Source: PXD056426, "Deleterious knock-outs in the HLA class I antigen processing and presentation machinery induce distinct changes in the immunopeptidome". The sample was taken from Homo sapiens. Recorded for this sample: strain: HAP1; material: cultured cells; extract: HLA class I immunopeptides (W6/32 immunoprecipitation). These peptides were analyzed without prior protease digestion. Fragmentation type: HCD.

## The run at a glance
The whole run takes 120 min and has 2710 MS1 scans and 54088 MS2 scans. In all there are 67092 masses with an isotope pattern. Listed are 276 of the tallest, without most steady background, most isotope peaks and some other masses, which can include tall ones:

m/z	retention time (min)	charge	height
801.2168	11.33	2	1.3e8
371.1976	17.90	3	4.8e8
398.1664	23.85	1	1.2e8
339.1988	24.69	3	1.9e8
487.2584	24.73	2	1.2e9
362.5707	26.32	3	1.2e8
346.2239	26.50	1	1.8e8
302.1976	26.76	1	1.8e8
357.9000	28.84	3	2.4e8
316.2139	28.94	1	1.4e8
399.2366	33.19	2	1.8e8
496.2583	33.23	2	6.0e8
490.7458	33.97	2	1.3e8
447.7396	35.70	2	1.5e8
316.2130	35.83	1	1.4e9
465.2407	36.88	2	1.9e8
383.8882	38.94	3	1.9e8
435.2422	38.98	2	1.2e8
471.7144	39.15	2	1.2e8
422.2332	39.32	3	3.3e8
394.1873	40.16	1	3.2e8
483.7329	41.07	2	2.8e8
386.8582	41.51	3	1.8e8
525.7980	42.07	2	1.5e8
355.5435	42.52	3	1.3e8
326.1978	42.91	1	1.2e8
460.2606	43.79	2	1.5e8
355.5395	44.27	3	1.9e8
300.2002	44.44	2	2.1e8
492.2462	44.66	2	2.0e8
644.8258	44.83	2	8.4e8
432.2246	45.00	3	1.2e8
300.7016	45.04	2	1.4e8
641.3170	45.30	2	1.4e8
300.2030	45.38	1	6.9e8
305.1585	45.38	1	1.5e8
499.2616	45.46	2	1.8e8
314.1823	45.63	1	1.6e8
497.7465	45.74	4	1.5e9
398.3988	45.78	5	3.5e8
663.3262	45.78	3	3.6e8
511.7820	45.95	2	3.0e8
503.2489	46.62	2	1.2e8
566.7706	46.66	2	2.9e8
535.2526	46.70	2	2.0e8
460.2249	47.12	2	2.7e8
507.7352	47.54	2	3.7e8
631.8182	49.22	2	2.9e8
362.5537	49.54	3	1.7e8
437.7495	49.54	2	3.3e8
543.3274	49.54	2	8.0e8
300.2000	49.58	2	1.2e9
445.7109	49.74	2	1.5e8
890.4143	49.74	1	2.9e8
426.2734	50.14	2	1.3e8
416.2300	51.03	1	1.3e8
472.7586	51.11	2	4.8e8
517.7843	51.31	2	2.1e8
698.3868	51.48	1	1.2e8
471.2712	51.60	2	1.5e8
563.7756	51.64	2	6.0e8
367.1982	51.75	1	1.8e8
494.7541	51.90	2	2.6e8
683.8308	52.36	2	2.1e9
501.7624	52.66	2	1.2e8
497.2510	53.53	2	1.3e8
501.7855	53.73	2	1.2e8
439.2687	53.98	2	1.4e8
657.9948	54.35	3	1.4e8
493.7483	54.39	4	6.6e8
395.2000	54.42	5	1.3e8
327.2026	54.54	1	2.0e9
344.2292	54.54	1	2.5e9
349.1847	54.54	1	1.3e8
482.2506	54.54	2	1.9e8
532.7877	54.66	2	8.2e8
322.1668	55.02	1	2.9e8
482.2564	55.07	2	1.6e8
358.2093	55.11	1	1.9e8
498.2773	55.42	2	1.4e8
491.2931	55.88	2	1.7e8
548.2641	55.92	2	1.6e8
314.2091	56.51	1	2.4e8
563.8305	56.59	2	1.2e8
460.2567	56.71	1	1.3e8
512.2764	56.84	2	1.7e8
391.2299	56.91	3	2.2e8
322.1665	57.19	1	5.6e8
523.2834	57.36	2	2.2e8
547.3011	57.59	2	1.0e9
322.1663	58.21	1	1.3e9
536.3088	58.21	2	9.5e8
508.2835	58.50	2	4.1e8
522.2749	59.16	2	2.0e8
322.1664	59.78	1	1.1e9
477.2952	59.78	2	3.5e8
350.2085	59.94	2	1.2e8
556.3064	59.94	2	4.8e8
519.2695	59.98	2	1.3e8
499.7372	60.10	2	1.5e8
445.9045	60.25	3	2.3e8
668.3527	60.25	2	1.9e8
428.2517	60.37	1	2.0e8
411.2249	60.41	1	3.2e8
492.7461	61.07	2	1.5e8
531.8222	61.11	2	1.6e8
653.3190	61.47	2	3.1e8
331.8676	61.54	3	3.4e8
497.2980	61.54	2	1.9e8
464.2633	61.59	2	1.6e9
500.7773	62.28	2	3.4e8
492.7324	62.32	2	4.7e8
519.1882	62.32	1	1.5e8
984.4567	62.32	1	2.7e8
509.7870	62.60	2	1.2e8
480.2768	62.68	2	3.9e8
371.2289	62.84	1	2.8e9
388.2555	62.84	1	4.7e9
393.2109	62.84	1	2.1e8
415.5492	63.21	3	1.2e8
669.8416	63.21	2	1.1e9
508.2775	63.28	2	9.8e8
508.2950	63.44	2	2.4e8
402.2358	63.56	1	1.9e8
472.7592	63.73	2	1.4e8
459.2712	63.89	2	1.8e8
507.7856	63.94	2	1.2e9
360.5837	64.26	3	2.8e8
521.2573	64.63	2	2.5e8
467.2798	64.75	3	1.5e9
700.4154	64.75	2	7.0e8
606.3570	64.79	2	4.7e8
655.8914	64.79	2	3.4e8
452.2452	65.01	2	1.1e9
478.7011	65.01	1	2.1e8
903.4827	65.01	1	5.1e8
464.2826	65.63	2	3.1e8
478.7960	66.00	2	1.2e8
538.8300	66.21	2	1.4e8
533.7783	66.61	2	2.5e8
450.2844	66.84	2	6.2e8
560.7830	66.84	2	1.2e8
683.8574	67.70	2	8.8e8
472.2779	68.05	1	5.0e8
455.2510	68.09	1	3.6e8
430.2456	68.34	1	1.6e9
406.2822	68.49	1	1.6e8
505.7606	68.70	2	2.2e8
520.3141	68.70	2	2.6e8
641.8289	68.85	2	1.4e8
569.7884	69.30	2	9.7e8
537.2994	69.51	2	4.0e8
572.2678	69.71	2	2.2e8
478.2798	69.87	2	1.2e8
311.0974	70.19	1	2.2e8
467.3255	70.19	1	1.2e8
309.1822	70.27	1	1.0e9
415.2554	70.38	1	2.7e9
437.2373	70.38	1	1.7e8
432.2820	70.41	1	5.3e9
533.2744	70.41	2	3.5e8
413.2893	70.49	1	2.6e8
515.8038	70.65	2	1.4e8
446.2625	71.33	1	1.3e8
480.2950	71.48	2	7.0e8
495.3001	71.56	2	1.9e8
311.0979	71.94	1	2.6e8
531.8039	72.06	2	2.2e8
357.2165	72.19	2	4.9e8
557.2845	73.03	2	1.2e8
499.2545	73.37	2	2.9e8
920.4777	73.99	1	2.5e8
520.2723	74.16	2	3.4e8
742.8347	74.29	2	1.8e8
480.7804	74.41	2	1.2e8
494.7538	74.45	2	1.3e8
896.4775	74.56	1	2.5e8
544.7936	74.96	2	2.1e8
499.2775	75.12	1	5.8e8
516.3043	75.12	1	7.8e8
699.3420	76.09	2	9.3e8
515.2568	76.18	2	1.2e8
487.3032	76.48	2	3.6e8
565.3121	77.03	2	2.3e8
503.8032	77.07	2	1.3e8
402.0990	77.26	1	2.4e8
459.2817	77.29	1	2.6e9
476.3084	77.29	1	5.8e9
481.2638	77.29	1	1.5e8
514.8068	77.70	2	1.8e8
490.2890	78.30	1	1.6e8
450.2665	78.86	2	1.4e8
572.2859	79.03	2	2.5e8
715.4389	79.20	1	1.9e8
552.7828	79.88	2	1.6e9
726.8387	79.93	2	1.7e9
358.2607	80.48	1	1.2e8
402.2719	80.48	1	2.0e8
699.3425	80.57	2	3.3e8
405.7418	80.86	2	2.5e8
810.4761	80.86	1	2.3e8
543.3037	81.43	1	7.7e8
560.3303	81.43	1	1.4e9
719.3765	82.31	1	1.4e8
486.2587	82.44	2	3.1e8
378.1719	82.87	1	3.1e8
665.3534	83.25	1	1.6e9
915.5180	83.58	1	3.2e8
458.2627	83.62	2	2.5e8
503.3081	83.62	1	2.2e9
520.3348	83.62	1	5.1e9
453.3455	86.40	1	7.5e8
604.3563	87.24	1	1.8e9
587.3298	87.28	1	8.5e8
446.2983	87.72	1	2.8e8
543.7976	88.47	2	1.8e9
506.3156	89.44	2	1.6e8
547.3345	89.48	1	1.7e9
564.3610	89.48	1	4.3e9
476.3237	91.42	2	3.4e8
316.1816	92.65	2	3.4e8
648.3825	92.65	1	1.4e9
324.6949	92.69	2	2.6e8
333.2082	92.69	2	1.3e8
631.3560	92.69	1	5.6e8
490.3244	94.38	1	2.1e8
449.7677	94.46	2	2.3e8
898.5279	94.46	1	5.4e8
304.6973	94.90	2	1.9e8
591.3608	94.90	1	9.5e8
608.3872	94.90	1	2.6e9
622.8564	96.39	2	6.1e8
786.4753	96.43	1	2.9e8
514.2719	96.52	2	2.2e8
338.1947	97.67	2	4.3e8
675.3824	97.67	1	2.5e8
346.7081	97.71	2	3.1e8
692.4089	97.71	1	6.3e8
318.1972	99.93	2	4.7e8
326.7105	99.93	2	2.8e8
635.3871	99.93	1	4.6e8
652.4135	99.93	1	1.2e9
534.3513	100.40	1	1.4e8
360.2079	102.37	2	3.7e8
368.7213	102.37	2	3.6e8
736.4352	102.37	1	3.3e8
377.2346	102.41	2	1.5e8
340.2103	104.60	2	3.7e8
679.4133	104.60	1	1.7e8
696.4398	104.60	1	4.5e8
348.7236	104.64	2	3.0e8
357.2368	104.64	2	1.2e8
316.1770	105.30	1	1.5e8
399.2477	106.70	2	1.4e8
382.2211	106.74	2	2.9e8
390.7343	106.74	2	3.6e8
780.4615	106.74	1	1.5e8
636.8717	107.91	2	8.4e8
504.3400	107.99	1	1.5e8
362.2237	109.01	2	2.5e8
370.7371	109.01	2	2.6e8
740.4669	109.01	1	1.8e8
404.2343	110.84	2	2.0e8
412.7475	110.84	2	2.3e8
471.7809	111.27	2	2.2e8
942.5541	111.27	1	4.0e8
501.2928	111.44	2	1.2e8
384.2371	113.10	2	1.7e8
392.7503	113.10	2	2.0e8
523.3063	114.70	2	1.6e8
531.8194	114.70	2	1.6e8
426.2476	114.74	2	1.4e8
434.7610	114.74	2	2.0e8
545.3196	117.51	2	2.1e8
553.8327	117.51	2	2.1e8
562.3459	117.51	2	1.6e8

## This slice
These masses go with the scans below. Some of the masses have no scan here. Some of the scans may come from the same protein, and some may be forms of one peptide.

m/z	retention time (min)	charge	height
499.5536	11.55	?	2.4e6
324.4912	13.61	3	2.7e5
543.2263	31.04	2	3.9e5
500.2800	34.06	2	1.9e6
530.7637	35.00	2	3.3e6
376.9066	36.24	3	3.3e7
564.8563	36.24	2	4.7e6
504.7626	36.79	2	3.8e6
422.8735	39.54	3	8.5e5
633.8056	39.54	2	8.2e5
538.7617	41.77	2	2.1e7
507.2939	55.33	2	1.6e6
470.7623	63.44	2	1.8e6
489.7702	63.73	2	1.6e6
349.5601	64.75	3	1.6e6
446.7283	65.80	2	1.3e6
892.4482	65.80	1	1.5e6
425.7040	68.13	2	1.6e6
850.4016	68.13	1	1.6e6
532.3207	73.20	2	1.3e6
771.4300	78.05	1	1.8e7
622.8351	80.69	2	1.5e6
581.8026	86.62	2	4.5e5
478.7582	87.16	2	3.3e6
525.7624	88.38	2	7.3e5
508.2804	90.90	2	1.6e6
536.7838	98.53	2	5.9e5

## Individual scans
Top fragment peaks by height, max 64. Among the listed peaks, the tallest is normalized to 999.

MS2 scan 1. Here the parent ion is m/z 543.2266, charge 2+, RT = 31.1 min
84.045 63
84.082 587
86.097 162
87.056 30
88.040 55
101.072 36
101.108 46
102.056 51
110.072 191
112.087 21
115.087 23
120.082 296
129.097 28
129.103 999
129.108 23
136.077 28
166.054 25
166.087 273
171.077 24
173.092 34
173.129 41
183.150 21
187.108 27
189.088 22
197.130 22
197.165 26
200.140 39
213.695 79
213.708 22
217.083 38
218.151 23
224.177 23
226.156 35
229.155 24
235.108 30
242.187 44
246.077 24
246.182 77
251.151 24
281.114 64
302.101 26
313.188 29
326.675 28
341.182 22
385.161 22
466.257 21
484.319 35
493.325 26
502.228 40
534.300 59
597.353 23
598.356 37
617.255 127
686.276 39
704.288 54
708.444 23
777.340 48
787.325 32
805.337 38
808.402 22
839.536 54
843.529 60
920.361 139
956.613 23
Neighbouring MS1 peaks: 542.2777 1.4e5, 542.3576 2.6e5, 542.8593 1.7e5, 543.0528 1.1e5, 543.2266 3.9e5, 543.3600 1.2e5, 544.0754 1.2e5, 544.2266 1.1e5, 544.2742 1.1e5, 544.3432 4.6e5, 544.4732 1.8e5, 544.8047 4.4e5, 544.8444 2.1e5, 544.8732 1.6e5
Best hit: RESEDSTDF
ID confidence: 0.99
Alternative assignments: none
From: Small ribosomal subunit protein uS2m (MRPS2, Q9Y399)
Ion assignments: 84.045: immonium E-H2O, 88.040: immonium D, 102.056: immonium E, 112.087: immonium R-NH3, 120.082: immonium F, 166.087: y1, 281.114: y2, 502.228: b4, 617.255: b5, 686.276: b6-H2O, 704.288: b6, 777.340: a7, 787.325: b7-H2O, 805.337: b7, 920.361: b8

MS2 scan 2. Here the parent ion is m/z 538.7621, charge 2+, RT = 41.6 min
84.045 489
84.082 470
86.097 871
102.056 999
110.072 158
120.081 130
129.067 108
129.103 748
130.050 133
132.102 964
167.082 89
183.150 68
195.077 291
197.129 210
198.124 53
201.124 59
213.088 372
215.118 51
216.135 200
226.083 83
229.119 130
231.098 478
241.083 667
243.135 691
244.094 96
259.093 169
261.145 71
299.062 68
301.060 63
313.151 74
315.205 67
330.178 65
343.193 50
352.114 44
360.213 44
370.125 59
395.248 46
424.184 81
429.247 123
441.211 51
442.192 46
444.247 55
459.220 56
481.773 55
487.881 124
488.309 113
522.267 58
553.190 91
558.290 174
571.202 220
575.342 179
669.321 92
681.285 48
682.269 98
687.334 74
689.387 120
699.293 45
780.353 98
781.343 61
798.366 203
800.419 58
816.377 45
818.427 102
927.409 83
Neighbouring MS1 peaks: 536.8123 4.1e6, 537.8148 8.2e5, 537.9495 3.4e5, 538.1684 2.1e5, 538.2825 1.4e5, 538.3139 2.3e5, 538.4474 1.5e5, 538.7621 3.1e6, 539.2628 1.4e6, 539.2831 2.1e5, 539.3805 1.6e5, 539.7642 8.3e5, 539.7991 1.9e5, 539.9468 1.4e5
Best hit: EEENSKVEL
ID confidence: 0.99
Alternative assignments: none
From: Protein CASC3 (CASC3, O15234)
Ion assignments: 84.045: immonium E-H2O, 84.082: immonium K-NH3, 86.097: immonium L/I, 102.056: a1, 132.102: y1, 198.124: internal SK-H2O, 201.124: internal VE-CO, 216.135: internal SK, 226.083: internal EN-H2O, 229.119: internal VE, 231.098: a2, 241.083: b2-H2O, 243.135: y2-H2O, 244.094: internal EN, 259.093: b2, 261.145: y2, 315.205: internal SKV, 330.178: internal NSK, 360.213: y3, 370.125: b3-H2O, 429.247: internal NSKV, 444.247: internal SKVE, 459.220: internal ENSK, 488.309: y4, 571.202: b5-H2O, 575.342: y5, 689.387: y6, 699.293: b6-H2O, 798.366: b7-H2O, 800.419: y7-H2O, 816.377: b7, 818.427: y7, 927.409: b8-H2O

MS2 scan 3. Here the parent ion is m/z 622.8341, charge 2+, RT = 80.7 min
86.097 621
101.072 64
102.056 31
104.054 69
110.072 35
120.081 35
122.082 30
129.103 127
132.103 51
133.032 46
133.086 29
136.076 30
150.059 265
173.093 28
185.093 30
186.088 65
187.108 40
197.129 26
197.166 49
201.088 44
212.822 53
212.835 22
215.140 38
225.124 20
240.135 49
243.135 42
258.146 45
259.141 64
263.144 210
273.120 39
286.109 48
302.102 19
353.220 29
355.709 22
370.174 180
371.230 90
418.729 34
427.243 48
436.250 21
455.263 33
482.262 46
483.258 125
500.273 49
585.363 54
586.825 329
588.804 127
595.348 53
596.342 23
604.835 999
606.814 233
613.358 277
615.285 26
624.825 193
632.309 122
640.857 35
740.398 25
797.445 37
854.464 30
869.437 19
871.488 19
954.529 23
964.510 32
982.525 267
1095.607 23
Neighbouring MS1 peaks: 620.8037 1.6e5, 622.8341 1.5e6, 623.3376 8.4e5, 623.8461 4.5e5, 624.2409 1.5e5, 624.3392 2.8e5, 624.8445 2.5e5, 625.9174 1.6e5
Best hit: KEIELPSGQLM
ID confidence: 0.99
Alternative assignments: none
From: RNA cytidine acetyltransferase (NAT10, Q9H0A0)
Ion assignments: 86.097: immonium L/I, 101.072: immonium Q, 102.056: immonium E, 104.054: immonium M, 150.059: y1, 185.093: internal PS, 186.088: internal GQ, 215.140: internal EI-CO, 225.124: internal EI-H2O, 240.135: b2-H2O, 243.135: internal EI, 258.146: b2, 263.144: y2, 273.120: internal SGQ, 353.220: b3-H2O, 355.709: b6++, 370.174: internal PSGQ, 371.230: b3, 418.729: b8-H2O++, 482.262: b4-H2O, 483.258: internal PSGQL, 500.273: b4, 585.363: a5, 595.348: b5-H2O, 613.358: b5, 615.285: y6-NH3, 632.309: y6, 797.445: b7, 854.464: b8, 954.529: a9, 964.510: b9-H2O, 982.525: b9, 1095.607: b10

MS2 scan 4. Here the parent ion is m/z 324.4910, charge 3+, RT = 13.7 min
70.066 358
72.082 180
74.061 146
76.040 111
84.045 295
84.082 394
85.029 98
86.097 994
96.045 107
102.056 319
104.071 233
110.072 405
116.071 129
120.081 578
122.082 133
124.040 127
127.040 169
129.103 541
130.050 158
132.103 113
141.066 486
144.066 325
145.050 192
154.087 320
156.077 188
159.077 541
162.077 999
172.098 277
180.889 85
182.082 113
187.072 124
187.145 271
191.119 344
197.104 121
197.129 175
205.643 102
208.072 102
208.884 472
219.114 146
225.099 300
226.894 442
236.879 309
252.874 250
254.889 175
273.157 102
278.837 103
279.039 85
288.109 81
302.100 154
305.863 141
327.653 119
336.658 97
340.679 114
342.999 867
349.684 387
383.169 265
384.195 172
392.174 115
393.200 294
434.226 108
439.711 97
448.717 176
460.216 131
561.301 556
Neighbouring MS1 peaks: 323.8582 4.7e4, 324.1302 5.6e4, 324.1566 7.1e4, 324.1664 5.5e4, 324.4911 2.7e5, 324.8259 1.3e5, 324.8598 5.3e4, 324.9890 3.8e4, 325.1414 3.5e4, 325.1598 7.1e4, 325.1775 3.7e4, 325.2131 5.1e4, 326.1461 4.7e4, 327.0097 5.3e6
Best hit: GESHSREGL
ID confidence: 0.99
Alternative assignments: none
From: Kinase non-catalytic C-lobe domain-containing protein 1 (KNDC1, Q76NI1)
Ion assignments: 84.045: immonium E-H2O, 86.097: immonium L/I, 102.056: immonium E, 110.072: immonium H, 132.103: y1, 159.077: a2, 187.072: b2, 327.653: b6++, 340.679: y6-H2O++, 349.684: y6++, 383.169: b7-H2O++, 384.195: y7-H2O++, 392.174: b7++, 393.200: y7++, 448.717: y8-H2O++, 561.301: y5

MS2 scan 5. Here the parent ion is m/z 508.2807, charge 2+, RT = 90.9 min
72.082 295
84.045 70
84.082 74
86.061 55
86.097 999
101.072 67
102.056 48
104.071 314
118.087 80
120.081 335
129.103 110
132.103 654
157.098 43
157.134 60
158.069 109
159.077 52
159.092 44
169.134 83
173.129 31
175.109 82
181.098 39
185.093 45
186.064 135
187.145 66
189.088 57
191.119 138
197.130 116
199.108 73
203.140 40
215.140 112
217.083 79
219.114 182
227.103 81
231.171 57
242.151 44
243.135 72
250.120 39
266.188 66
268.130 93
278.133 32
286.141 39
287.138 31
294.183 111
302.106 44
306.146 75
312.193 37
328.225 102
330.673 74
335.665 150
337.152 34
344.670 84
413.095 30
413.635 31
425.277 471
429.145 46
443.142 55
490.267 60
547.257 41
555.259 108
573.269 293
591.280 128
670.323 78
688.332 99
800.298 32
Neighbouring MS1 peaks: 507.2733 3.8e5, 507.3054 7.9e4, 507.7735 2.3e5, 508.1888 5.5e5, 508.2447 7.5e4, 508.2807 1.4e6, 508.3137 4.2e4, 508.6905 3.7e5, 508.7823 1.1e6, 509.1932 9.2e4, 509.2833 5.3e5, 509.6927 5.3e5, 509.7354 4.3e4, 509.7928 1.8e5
Best hit: FASPTSPPVL
ID confidence: 0.99
Alternative assignments: none
From: Bromodomain adjacent to zinc finger domain protein 2A (BAZ2A, Q9UIF9)
Ion assignments: 72.082: immonium V, 86.097: immonium L/I, 120.081: immonium F, 132.103: y1, 157.098: internal SP-CO, 159.077: internal AS, 169.134: internal PV-CO, 181.098: internal PT-H2O, 185.093: internal SP, 189.088: internal TS, 191.119: a2, 197.130: internal PV, 199.108: internal PT, 219.114: b2, 231.171: y2, 268.130: internal SPT-H2O, 286.141: internal SPT, 294.183: internal PPV, 306.146: b3, 328.225: y3, 425.277: y4, 573.269: b6-H2O, 591.280: b6, 670.323: b7-H2O, 688.332: b7

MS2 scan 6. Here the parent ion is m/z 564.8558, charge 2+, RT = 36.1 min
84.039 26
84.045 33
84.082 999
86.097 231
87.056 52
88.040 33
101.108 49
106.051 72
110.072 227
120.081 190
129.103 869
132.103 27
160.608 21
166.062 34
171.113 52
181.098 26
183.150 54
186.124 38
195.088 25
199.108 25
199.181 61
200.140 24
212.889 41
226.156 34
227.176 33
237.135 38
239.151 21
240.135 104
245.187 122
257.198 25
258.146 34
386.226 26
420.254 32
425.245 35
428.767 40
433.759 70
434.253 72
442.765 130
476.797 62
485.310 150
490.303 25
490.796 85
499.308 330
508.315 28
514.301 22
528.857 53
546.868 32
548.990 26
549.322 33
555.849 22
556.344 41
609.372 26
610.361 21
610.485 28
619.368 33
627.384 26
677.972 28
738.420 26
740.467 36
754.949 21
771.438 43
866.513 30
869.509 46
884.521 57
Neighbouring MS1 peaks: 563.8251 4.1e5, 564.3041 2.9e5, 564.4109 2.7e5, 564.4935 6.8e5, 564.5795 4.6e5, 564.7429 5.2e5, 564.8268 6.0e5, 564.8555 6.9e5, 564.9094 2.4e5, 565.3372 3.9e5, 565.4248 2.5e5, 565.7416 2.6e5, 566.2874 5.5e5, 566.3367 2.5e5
Best hit: KEEKQKLIL
ID confidence: 0.50
Alternative assignments: KADSLKQLIL [0.45]
More than one sequence is compatible with the scan.
From: E3 ubiquitin-protein ligase makorin-1 (MKRN1, Q9UHC7), if the peptide is right
Ion assignments, assuming the first: 84.045: immonium E-H2O, 84.082: immonium K-NH3, 86.097: immonium L/I, 101.108: a1, 132.103: y1, 227.176: y2-H2O, 240.135: b2-H2O, 245.187: y2, 258.146: b2, 386.226: b6++, 433.759: b7-H2O++, 434.253: b7-NH3++, 442.765: b7++, 490.303: b8-H2O++, 490.796: b8-NH3++, 499.308: b8++, 514.301: internal EKQK, 555.849: parent-H2O++, 556.344: parent-NH3++, 771.438: b6, 866.513: b7-H2O, 884.521: b7

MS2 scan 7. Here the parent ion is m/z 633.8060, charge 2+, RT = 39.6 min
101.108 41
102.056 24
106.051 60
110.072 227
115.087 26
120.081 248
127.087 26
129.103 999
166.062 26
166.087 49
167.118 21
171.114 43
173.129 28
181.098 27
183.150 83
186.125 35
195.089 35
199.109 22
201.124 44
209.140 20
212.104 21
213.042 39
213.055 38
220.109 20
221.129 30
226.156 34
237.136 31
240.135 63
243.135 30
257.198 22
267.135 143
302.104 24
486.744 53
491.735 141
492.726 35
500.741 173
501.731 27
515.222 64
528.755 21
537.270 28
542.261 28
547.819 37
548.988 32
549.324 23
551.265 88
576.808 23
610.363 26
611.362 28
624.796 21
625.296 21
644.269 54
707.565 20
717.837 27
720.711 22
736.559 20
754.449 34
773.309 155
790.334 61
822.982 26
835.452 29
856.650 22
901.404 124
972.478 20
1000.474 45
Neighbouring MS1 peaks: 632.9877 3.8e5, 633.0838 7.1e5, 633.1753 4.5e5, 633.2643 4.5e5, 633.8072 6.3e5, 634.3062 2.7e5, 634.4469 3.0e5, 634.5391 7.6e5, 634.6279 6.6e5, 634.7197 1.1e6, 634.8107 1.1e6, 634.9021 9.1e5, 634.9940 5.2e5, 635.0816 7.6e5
Best hit: RENDEEKVTF
ID confidence: 0.99
Alternative assignments: none
From: DNA/RNA-binding protein KIN17 (KIN, O60870)
Ion assignments: 101.108: immonium K, 102.056: immonium E, 120.081: immonium F, 166.087: y1, 267.135: y2, 491.735: b8-H2O++, 500.741: b8++, 515.222: b4, 542.261: b9-H2O++, 551.265: b9++, 624.796: parent-H2O++, 625.296: parent-NH3++, 644.269: b5, 773.309: b6, 901.404: b7, 972.478: a8, 1000.474: b8

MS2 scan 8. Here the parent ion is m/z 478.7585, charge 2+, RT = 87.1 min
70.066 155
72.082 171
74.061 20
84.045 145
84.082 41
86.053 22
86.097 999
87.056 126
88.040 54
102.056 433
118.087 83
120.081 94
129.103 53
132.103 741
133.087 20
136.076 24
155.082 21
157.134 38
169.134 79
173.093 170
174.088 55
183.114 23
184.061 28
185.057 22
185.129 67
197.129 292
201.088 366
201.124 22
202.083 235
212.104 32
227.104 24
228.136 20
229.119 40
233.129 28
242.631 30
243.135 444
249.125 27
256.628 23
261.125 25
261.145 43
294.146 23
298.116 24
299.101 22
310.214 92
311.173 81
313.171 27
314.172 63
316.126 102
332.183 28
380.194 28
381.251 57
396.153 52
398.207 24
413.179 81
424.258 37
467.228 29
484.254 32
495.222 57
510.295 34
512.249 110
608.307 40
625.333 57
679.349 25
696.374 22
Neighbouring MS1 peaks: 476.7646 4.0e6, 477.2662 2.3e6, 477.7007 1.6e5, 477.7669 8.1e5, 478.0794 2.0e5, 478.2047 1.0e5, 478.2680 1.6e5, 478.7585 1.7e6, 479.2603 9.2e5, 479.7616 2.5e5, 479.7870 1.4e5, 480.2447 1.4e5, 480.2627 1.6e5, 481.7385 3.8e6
Best hit: NSNPVIAEL
ID confidence: 0.99
Alternative assignments: none
From: Phosphatase and actin regulator 4 (PHACTR4, Q8IZ21)
Ion assignments: 70.066: immonium P, 72.082: immonium V, 84.045: immonium E-H2O, 86.097: immonium L/I, 87.056: a1, 102.056: immonium E, 132.103: y1, 157.134: internal IA-CO, 169.134: internal PV-CO, 173.093: internal AE-CO, 174.088: a2, 185.057: b2-NH3, 185.129: internal IA, 197.129: internal PV, 201.088: internal AE, 202.083: b2, 212.104: internal NP, 243.135: y2-H2O, 261.145: y2, 298.116: b3-H2O, 299.101: b3-NH3, 310.214: internal PVI, 311.173: internal NPV, 314.172: y3-H2O, 316.126: b3, 332.183: y3, 381.251: internal PVIA, 396.153: b4-NH3, 398.207: internal SNPV, 413.179: b4, 424.258: internal NPVI, 484.254: a5, 495.222: b5-NH3, 510.295: internal PVIAE, 512.249: b5, 608.307: b6-NH3, 625.333: b6, 679.349: b7-NH3, 696.374: b7

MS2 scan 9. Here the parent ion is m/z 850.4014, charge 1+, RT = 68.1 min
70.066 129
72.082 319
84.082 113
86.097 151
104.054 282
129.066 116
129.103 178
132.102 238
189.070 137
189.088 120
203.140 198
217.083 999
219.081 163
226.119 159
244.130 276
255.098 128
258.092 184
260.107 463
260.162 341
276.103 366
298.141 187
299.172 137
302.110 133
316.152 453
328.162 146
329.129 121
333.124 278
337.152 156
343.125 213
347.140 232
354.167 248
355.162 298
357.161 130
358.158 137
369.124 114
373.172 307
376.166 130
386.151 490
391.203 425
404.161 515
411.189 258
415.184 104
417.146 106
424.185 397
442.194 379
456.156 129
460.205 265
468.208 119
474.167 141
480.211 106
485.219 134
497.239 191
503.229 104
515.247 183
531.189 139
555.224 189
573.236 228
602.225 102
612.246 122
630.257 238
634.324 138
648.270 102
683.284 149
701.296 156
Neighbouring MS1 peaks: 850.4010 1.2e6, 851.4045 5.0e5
Best hit: SEVGSMGAL
ID confidence: 0.99
Alternative assignments: none
From: Protein transport protein Sec61 subunit alpha isoform 1 (SEC61A1, P61619)
Ion assignments: 72.082: immonium V, 86.097: immonium L/I, 104.054: immonium M, 129.066: internal GA, 132.102: y1, 189.070: internal MG, 189.088: a2, 203.140: y2, 217.083: b2, 219.081: internal SM, 226.119: internal VGS-H2O, 244.130: internal VGS, 258.092: internal GSM-H2O, 260.107: internal MGA, 260.162: y3, 276.103: internal GSM, 316.152: b3, 333.124: internal GSMG, 347.140: internal SMGA, 355.162: b4-H2O, 373.172: b4, 391.203: y4, 442.194: b5-H2O, 460.205: b5, 573.236: b6-H2O, 630.257: b7-H2O, 634.324: y7, 648.270: b7, 701.296: b8-H2O

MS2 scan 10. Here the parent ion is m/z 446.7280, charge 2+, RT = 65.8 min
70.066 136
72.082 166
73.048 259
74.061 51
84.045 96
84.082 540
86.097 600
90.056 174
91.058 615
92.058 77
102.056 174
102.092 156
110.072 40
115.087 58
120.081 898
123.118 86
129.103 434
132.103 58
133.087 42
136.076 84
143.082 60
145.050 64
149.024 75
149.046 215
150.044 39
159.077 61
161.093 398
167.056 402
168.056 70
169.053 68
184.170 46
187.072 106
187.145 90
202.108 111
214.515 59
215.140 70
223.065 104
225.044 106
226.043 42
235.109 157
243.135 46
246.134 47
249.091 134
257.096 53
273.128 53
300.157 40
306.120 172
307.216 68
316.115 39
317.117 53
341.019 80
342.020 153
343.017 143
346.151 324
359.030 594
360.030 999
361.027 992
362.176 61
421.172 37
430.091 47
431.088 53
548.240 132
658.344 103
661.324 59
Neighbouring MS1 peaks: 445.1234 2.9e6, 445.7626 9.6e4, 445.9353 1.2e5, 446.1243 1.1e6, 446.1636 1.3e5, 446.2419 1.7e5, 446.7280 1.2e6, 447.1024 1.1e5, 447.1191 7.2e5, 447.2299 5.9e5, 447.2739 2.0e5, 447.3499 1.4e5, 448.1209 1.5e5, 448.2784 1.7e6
Best hit: TM(ox)IGEIAAA
ID confidence: 0.90
Alternative assignments: none
From: Protein BTG1 (BTG1, P62324)
Ion assignments: 74.061: a1, 84.045: immonium E-H2O, 86.097: immonium L/I, 90.056: y1, 102.056: immonium E, 143.082: y2-H2O, 161.093: y2, 249.091: b2, 362.176: b3, 548.240: b5, 661.324: b6

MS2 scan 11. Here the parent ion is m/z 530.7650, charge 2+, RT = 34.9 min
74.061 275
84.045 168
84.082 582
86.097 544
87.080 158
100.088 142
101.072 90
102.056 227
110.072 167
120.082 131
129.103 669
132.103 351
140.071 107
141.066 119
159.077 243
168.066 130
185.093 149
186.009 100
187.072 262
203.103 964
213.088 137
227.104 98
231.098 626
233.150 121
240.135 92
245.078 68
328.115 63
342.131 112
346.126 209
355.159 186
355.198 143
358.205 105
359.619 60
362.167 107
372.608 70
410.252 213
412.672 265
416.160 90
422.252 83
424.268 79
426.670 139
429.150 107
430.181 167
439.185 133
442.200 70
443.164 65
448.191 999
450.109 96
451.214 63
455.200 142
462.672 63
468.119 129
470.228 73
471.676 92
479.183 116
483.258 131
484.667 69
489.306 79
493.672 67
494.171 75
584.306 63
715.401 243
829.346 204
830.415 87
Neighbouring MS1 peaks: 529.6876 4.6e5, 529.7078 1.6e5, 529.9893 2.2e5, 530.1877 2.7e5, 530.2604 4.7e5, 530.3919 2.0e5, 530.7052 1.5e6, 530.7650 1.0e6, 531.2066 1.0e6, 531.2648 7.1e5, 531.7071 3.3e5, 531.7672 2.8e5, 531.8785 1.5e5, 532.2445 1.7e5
Best hit: TEDPEKQTL
ID confidence: 0.99
Alternative assignments: none
From: Nicotinate phosphoribosyltransferase (NAPRT, Q6XQN6)
Ion assignments: 74.061: a1, 84.045: immonium E-H2O, 84.082: immonium K-NH3, 86.097: immonium L/I, 101.072: immonium Q, 102.056: immonium E, 132.103: y1, 203.103: a2, 213.088: b2-H2O, 231.098: b2, 233.150: y2, 328.115: b3-H2O, 342.131: internal EDP, 346.126: b3, 355.198: internal PEK, 358.205: y6++, 470.228: internal DPEK, 483.258: internal PEKQ, 489.306: y4, 584.306: internal PEKQT, 715.401: y6

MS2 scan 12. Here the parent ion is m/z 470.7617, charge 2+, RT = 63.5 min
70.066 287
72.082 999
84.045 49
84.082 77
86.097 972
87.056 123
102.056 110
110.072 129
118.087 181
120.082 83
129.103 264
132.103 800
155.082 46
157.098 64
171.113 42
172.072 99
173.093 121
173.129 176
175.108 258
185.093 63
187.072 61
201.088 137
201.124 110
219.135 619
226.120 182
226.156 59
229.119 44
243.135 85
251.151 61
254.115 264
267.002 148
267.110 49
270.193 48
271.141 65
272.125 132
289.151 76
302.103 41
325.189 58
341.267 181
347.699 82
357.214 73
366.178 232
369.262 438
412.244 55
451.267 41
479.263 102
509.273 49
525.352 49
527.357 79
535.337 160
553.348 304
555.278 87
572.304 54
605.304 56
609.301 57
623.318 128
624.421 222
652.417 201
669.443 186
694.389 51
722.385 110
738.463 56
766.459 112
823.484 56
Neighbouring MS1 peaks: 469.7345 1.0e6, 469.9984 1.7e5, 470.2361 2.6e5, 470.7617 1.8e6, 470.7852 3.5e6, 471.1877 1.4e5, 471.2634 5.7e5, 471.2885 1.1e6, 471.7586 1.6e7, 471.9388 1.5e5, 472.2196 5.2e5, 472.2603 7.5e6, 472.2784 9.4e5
Best hit: VEHISGVSL
ID confidence: 0.99
Alternative assignments: none
From: eIF-2-alpha kinase GCN2 (EIF2AK4, Q9P2K8)
Ion assignments: 72.082: immonium V, 84.045: immonium E-H2O, 86.097: immonium L/I, 102.056: immonium E, 110.072: immonium H, 129.103: internal GV-CO, 132.103: y1, 157.098: internal GV, 201.124: a2, 219.135: y2, 229.119: b2, 251.151: internal HI, 267.110: internal EH, 347.699: y7-H2O++, 357.214: y4-H2O, 366.178: b3, 451.267: a4, 479.263: b4, 605.304: b6-H2O, 623.318: b6, 694.389: y7-H2O, 722.385: b7
Likely co-fragmented peptide: RLVPSVNGV (2+), giving 118.087: y1, 175.108: y2, 270.193: b2, 289.151: y3, 369.262: b3, 553.348: b5, 572.304: y6, 652.417: b6, 766.459: b7, 823.484: b8

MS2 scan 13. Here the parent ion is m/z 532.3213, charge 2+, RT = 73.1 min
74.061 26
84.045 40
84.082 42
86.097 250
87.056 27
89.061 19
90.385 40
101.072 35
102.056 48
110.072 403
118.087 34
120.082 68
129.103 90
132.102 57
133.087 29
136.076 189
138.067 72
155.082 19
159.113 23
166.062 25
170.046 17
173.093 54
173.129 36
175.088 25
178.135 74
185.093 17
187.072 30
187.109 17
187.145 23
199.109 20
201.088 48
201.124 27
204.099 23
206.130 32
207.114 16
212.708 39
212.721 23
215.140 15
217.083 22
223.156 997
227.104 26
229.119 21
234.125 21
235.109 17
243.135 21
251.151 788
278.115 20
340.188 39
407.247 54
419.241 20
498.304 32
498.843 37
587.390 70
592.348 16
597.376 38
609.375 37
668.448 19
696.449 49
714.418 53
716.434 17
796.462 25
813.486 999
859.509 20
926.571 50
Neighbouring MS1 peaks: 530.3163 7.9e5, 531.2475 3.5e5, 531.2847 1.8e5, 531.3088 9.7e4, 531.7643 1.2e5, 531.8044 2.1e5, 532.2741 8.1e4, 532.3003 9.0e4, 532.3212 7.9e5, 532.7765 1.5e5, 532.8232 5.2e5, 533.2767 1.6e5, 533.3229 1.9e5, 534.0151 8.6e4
Best hit: HLPELLRSV
ID confidence: 0.99
Alternative assignments: none
From: Kelch-like protein 25 (KLHL25, Q9H0H3)
Ion assignments: 84.045: immonium E-H2O, 86.097: immonium L/I, 102.056: immonium E, 110.072: immonium H, 118.087: y1, 187.109: y2-H2O, 199.109: internal PE-CO, 215.140: internal EL-CO, 223.156: a2, 227.104: internal PE, 243.135: internal EL, 251.151: b2, 340.188: internal LPE, 407.247: y7++, 587.390: y5, 609.375: internal PELLR, 716.434: y6, 796.462: y7-NH3, 813.486: y7, 926.571: y8

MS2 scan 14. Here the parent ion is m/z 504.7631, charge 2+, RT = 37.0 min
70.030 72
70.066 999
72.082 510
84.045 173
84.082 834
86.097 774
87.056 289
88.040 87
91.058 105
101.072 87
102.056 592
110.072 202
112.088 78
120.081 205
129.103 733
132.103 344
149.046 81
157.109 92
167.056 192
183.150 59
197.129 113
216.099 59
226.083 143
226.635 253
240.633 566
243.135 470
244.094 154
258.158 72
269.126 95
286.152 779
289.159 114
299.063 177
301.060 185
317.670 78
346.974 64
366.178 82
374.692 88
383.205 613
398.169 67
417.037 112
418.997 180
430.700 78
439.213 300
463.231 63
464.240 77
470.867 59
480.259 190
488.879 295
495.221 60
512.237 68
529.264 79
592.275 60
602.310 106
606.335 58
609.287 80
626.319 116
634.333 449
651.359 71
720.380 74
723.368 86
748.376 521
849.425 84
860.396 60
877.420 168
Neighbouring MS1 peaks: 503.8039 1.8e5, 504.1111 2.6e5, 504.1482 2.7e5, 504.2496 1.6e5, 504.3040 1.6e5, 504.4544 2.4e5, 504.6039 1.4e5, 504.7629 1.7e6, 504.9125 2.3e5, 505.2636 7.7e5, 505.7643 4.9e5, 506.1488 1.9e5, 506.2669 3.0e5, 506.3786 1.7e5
Best hit: REPPPGNEL
ID confidence: 0.99
Alternative assignments: none
From: Erythroferrone (ERFE, Q4G0M1)
Ion assignments: 70.066: immonium P, 84.045: immonium E-H2O, 86.097: immonium L/I, 87.056: immonium N, 102.056: immonium E, 112.088: immonium R-NH3, 132.103: y1, 216.099: internal NE-CO, 226.083: internal NE-H2O, 240.633: b4++, 243.135: y2-H2O, 244.094: internal NE, 258.158: a2, 269.126: b2-NH3, 286.152: b2, 289.159: b5++, 317.670: b6++, 366.178: b3-NH3, 374.692: b7++, 383.205: b3, 398.169: internal PGNE, 430.700: b8-NH3++, 439.213: b8++, 463.231: b4-NH3, 480.259: b4, 495.221: internal PPGNE, 512.237: y5-NH3, 529.264: y5, 592.275: internal PPPGNE, 606.335: a6, 609.287: y6-NH3, 626.319: y6, 634.333: b6, 720.380: a7, 723.368: y7, 748.376: b7, 849.425: a8, 860.396: b8-NH3, 877.420: b8

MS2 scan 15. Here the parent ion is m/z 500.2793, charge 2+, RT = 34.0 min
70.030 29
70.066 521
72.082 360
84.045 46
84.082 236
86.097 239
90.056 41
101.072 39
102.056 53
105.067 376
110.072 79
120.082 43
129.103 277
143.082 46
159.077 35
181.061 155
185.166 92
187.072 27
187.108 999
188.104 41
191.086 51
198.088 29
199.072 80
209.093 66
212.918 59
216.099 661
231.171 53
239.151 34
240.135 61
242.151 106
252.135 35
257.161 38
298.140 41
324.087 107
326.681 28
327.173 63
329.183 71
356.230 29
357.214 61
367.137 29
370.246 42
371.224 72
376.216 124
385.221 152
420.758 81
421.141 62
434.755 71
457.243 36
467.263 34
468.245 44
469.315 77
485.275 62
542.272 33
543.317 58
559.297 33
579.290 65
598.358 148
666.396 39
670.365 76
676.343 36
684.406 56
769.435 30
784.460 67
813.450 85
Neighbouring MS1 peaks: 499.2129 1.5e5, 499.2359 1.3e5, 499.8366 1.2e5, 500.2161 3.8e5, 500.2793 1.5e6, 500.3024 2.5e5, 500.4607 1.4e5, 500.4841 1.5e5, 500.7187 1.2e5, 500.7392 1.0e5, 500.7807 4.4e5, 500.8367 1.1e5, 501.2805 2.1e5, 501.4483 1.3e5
Best hit: SQIQKVEPA
ID confidence: 0.99
Alternative assignments: none
From: Mediator of DNA damage checkpoint protein 1 (MDC1, Q14676)
Ion assignments: 70.066: immonium P, 72.082: immonium V, 84.045: immonium E-H2O, 84.082: immonium K-NH3, 86.097: immonium L/I, 90.056: y1, 101.072: immonium Q, 102.056: immonium E, 187.108: y2, 188.104: a2, 198.088: b2-H2O, 199.072: b2-NH3, 216.099: b2, 242.151: internal QI, 257.161: internal QK, 298.140: y3-H2O, 329.183: b3, 356.230: internal QKV, 357.214: internal KVE, 370.246: internal IQK, 457.243: b4, 469.315: internal IQKV, 485.275: internal QKVE, 543.317: y5, 666.396: b6-H2O, 684.406: b6, 784.460: y7, 813.450: b7

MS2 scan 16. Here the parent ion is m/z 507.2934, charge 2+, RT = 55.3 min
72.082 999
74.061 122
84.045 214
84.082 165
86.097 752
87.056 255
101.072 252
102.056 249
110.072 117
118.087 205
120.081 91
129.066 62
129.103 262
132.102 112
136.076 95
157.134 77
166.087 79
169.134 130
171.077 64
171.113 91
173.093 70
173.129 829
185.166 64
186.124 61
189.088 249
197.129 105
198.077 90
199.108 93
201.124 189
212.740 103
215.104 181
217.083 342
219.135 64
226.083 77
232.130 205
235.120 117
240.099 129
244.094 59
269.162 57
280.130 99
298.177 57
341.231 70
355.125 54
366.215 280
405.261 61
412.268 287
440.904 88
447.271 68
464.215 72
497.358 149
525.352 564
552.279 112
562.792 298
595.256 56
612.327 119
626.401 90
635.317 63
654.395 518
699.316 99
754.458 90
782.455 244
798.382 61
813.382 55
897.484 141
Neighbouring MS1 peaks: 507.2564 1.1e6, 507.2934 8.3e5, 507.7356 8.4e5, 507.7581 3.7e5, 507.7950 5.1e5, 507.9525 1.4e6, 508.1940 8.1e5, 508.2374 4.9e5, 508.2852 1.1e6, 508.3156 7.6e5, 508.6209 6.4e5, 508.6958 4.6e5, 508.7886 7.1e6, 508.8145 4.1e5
Best hit: RLAALEQNV
ID confidence: 0.99
Alternative assignments: none
From: Bromodomain adjacent to zinc finger domain protein 2A (BAZ2A, Q9UIF9)
Ion assignments: 72.082: immonium V, 84.045: immonium E-H2O, 86.097: immonium L/I, 87.056: immonium N, 101.072: immonium Q, 102.056: immonium E, 118.087: y1, 215.104: y2-NH3, 232.130: y2, 341.231: b3, 412.268: b4, 497.358: a5, 525.352: b5, 626.401: a6, 654.395: b6, 754.458: a7, 782.455: b7
Likely co-fragmented peptide: SEVM(ox)GEPHL (2+), giving 132.102: y1, 217.083: b2, 269.162: y2, 366.215: y3, 552.279: y5, 699.316: y6, 798.382: y7

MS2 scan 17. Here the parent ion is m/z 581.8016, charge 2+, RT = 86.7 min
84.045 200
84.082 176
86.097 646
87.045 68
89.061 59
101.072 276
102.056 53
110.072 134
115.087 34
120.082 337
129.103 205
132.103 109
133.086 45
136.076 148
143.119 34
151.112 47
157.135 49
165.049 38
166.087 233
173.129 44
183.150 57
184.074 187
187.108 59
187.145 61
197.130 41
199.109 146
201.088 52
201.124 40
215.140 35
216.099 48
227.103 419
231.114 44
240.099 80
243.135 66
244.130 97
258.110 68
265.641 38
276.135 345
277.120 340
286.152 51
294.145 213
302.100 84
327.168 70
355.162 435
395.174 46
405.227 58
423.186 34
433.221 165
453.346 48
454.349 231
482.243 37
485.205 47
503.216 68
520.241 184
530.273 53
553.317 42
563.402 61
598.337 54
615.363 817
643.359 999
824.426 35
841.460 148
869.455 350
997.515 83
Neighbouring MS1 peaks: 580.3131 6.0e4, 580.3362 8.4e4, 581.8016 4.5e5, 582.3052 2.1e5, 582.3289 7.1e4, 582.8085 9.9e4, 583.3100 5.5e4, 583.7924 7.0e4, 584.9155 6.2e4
Best hit: REFPIPEQF
ID confidence: 0.99
Alternative assignments: none
From: Adenylyl cyclase-associated protein 2 (CAP2, P40123)
Ion assignments: 84.045: immonium E-H2O, 86.097: immonium L/I, 101.072: immonium Q, 102.056: immonium E, 120.082: immonium F, 166.087: y1, 199.109: internal PE-CO, 227.103: internal PE, 240.099: internal EQ-H2O, 258.110: internal EQ, 265.641: b4++, 276.135: y2-H2O, 277.120: y2-NH3, 286.152: b2, 294.145: y2, 355.162: internal PEQ, 405.227: a3, 423.186: y3, 433.221: b3, 503.216: y4-NH3, 520.241: y4, 530.273: b4, 615.363: a5, 643.359: b5, 841.460: a7, 869.455: b7, 997.515: b8

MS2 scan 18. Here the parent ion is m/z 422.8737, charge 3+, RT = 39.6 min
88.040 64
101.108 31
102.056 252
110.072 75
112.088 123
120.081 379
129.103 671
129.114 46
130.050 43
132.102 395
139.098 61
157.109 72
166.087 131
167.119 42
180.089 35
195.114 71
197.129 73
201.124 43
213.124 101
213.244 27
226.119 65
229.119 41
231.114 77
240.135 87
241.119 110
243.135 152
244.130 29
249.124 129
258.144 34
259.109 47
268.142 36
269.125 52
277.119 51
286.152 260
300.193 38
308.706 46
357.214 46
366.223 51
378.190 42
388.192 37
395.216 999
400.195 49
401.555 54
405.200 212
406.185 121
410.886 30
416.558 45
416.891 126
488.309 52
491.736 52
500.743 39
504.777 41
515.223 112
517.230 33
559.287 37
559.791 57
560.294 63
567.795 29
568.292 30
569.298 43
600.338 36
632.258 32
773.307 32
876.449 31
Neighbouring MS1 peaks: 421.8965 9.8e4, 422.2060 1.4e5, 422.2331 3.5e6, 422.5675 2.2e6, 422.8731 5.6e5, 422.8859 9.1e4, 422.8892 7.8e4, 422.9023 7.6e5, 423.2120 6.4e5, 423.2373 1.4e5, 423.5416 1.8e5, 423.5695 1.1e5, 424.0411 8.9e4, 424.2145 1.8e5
The same neutral mass as scan 7, in a different charge state and at about the same time. The peaks in common include that scan's b4, b6, b8++ and y1.
Best hit: RENDEEKVTF
ID confidence: 0.99
Alternative assignments: none
From: DNA/RNA-binding protein KIN17 (KIN, O60870)
Ion assignments: 88.040: immonium D, 101.108: immonium K, 102.056: immonium E, 112.088: immonium R-NH3, 120.081: immonium F, 129.114: a1, 166.087: y1, 249.124: y2-H2O, 268.142: b2-H2O, 269.125: b2-NH3, 286.152: b2, 357.214: internal EKV, 400.195: b3, 491.736: b8-H2O++, 500.743: b8++, 515.223: b4, 773.307: b6

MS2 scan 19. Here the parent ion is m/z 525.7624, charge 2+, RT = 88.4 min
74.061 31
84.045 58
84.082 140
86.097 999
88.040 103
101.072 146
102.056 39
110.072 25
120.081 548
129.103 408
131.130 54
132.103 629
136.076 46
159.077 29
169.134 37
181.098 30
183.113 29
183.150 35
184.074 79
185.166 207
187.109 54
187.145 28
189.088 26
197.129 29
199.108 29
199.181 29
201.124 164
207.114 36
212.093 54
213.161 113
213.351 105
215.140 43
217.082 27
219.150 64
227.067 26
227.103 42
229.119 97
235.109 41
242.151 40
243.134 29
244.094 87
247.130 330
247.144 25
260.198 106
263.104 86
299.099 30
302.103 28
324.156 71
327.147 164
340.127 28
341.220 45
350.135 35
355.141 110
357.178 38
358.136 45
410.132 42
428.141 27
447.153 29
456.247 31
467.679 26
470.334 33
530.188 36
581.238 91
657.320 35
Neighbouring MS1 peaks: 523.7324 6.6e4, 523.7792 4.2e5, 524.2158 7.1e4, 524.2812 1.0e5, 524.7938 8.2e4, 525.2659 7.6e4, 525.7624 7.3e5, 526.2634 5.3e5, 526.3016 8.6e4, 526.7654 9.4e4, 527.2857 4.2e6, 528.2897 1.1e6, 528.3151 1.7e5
Best hit: VLQDNSFDL
ID confidence: 0.90
Alternative assignments: none
From: Bromodomain adjacent to zinc finger domain protein 2A (BAZ2A, Q9UIF9)
Ion assignments: 84.045: immonium Q-NH3, 86.097: immonium L/I, 88.040: immonium D, 101.072: immonium Q, 120.081: immonium F, 132.103: y1, 185.166: a2, 207.114: internal SF-CO, 213.161: b2, 229.119: y2-H2O, 235.109: internal SF, 242.151: internal LQ, 244.094: internal QD, 247.130: y2, 263.104: internal FD, 341.220: b3, 350.135: internal SFD, 357.178: internal LQD, 358.136: internal QDN, 456.247: b4, 657.320: b6

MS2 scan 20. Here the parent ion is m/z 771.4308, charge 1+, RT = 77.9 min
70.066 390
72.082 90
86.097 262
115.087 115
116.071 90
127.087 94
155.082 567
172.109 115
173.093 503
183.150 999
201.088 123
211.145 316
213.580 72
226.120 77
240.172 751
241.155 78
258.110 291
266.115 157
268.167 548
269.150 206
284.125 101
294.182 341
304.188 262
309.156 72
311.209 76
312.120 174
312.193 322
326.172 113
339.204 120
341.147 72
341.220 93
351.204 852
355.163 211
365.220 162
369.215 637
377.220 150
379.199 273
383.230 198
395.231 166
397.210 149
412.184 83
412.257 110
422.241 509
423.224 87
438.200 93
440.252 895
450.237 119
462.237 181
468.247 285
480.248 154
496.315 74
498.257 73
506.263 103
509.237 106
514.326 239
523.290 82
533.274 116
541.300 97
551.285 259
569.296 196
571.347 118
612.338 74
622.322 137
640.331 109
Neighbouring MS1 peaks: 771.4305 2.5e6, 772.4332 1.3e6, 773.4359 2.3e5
Best hit: AEGPITAL
ID confidence: 0.50
Alternative assignments: AEGPLTAI [0.50]
The sequence fits with Ile and with Leu.
From: Solute carrier family 12 member 9 (SLC12A9, Q9BXP2) (or a close relative)
Ion assignments, assuming the first: 70.066: immonium P, 86.097: immonium L/I, 173.093: a2, 201.088: b2, 258.110: b3, 266.115: internal EGP-H2O, 268.167: internal GPI, 284.125: internal EGP, 294.182: internal PIT-H2O, 304.188: y3, 312.193: internal PIT, 355.163: b4, 369.215: internal GPIT, 383.230: internal PITA, 397.210: internal EGPI, 440.252: a5, 450.237: b5-H2O, 468.247: b5, 496.315: y5-H2O, 514.326: y5, 541.300: a6, 551.285: b6-H2O, 569.296: b6, 571.347: y6, 612.338: a7, 622.322: b7-H2O, 640.331: b7

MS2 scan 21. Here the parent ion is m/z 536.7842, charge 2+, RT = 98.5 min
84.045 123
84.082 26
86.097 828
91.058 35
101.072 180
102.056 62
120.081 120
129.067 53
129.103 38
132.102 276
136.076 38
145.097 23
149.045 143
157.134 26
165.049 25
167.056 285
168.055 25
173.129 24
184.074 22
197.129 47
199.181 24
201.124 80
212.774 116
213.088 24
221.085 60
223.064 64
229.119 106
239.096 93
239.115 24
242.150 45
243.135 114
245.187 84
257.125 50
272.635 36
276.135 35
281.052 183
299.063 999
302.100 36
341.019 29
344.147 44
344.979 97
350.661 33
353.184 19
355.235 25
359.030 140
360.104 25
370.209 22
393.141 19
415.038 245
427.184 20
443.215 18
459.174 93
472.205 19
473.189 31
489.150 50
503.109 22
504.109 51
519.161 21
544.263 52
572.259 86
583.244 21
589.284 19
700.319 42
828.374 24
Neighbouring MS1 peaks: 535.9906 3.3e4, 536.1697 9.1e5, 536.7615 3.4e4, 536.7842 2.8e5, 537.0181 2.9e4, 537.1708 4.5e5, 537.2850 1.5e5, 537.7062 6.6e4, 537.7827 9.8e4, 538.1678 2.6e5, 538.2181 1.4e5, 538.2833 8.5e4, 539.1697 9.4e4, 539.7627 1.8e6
Best hit: VEDDIQQLL
ID confidence: 0.99
Alternative assignments: none
From: 26S proteasome regulatory subunit 7 (PSMC2, P35998)
Ion assignments: 84.045: immonium E-H2O, 86.097: immonium L/I, 101.072: immonium Q, 102.056: immonium E, 132.102: y1, 201.124: a2, 229.119: b2, 245.187: y2, 344.147: b3, 355.235: y3-H2O, 360.104: internal EDD, 370.209: internal IQQ, 459.174: b4, 472.205: internal DDIQ, 473.189: internal EDDI, 544.263: a5, 572.259: b5, 700.319: b6, 828.374: b7

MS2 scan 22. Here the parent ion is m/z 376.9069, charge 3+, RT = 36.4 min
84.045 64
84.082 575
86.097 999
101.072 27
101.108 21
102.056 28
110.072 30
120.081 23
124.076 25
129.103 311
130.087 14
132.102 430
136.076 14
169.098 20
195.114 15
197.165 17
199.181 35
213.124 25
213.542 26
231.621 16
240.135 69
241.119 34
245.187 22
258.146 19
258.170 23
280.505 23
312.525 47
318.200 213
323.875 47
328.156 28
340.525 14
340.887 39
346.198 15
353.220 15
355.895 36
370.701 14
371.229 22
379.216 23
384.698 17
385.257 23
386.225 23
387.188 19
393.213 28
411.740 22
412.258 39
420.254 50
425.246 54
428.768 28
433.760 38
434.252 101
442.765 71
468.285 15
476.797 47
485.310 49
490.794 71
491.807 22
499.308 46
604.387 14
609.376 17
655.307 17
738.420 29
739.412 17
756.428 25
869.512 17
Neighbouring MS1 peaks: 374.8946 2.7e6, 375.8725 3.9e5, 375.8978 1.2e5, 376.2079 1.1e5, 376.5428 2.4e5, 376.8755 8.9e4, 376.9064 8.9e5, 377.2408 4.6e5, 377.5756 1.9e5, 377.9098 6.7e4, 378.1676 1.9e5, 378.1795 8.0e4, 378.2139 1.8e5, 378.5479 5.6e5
Best hit: KEEKQKLIL
ID confidence: 0.80
Alternative assignments: KEKEALGKLL [0.15]
More than one sequence is compatible with the scan.
From: E3 ubiquitin-protein ligase makorin-1 (MKRN1, Q9UHC7), if the peptide is right
Ion assignments, assuming the first: 84.045: immonium E-H2O, 84.082: immonium K-NH3, 86.097: immonium L/I, 101.072: immonium Q, 101.108: a1, 102.056: immonium E, 132.102: y1, 240.135: b2-H2O, 241.119: b2-NH3, 245.187: y2, 258.146: b2, 371.229: parent-NH3+++, 385.257: internal KQK, 386.225: b6++, 387.188: b3, 433.760: b7-H2O++, 434.252: b7-NH3++, 442.765: b7++, 490.794: b8-NH3++, 491.807: y8-H2O++, 499.308: b8++

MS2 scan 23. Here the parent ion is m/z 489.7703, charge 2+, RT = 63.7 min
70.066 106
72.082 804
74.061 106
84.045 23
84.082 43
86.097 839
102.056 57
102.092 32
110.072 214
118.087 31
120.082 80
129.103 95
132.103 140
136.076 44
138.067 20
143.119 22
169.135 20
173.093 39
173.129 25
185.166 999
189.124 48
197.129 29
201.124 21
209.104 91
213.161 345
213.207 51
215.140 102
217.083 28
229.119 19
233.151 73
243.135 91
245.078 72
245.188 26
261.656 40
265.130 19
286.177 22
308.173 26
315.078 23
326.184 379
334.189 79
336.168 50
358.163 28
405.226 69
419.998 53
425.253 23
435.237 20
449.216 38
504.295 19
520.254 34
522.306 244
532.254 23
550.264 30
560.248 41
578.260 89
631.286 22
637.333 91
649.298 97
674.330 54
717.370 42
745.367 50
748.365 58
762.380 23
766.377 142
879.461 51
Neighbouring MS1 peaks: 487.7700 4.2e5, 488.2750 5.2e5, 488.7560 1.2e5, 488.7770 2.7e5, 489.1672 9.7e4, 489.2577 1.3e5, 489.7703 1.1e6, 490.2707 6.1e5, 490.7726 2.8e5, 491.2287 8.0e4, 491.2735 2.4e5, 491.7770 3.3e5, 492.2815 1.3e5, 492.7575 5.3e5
Best hit: VLEDPVHAV
ID confidence: 0.99
Alternative assignments: none
From: Protein transport protein Sec61 subunit alpha isoform 1 (SEC61A1, P61619)
Ion assignments: 70.066: immonium P, 72.082: immonium V, 84.045: immonium E-H2O, 86.097: immonium L/I, 102.056: immonium E, 110.072: immonium H, 118.087: y1, 169.135: internal PV-CO, 185.166: a2, 189.124: y2, 197.129: internal PV, 209.104: internal HA, 213.161: b2, 215.140: internal LE-CO, 217.083: internal ED-CO, 243.135: internal LE, 245.078: internal ED, 261.656: y5++, 308.173: y3-H2O, 326.184: y3, 334.189: internal PVH, 358.163: internal LED, 405.226: internal PVHA, 425.253: y4, 449.216: internal DPVH, 522.306: y5, 637.333: y6, 748.365: y7-H2O, 766.377: y7, 879.461: y8

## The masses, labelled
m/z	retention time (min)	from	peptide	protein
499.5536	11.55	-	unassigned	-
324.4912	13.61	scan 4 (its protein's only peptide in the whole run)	GESHSREGL	KNDC1 (rests on one peptide)
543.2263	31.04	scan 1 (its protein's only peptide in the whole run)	RESEDSTDF	MRPS2 (rests on one peptide)
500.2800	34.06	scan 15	SQIQKVEPA	MDC1
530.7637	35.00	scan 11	TEDPEKQTL	NAPRT
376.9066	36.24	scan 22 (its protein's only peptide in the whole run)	KEEKQKLIL (uncertain)	MKRN1, if the peptide is right (rests on one peptide)
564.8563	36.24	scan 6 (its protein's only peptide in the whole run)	KEEKQKLIL (uncertain)	MKRN1, if the peptide is right (rests on one peptide)
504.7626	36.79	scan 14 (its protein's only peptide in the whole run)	REPPPGNEL	ERFE (rests on one peptide)
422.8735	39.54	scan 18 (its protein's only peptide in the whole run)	RENDEEKVTF	KIN (rests on one peptide)
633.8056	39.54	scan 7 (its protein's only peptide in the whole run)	RENDEEKVTF	KIN (rests on one peptide)
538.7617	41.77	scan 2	EEENSKVEL	CASC3
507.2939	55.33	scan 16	RLAALEQNV	BAZ2A
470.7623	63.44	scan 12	VEHISGVSL	EIF2AK4
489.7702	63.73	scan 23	VLEDPVHAV	SEC61A1
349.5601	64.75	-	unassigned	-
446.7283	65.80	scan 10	TM(ox)IGEIAAA	BTG1
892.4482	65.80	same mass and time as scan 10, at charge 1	TM(ox)IGEIAAA	BTG1
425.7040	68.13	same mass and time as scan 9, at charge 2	SEVGSMGAL	SEC61A1
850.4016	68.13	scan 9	SEVGSMGAL	SEC61A1
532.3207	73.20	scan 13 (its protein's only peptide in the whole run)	HLPELLRSV	KLHL25 (rests on one peptide)
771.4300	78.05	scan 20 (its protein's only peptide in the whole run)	AEGPITAL (I or L uncertain)	SLC12A9 (or a close relative) (rests on one peptide)
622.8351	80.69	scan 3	KEIELPSGQLM	NAT10
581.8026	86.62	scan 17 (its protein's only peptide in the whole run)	REFPIPEQF	CAP2 (rests on one peptide)
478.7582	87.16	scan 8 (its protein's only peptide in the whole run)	NSNPVIAEL	PHACTR4 (rests on one peptide)
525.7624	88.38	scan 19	VLQDNSFDL	BAZ2A
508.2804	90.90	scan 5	FASPTSPPVL	BAZ2A
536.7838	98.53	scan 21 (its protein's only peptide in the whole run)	VEDDIQQLL	PSMC2 (rests on one peptide)

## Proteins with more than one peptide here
- Scans 5, 16 and 19: 3 peptides of Bromodomain adjacent to zinc finger domain protein 2A (BAZ2A, Q9UIF9). These scans cover residues 365-374, 378-386 and 1589-1597 of its 1905 residues.
- Scans 9 and 23: 2 peptides of Protein transport protein Sec61 subunit alpha isoform 1 (SEC61A1, P61619). These scans cover residues 354-362 and 466-474 of its 476 residues.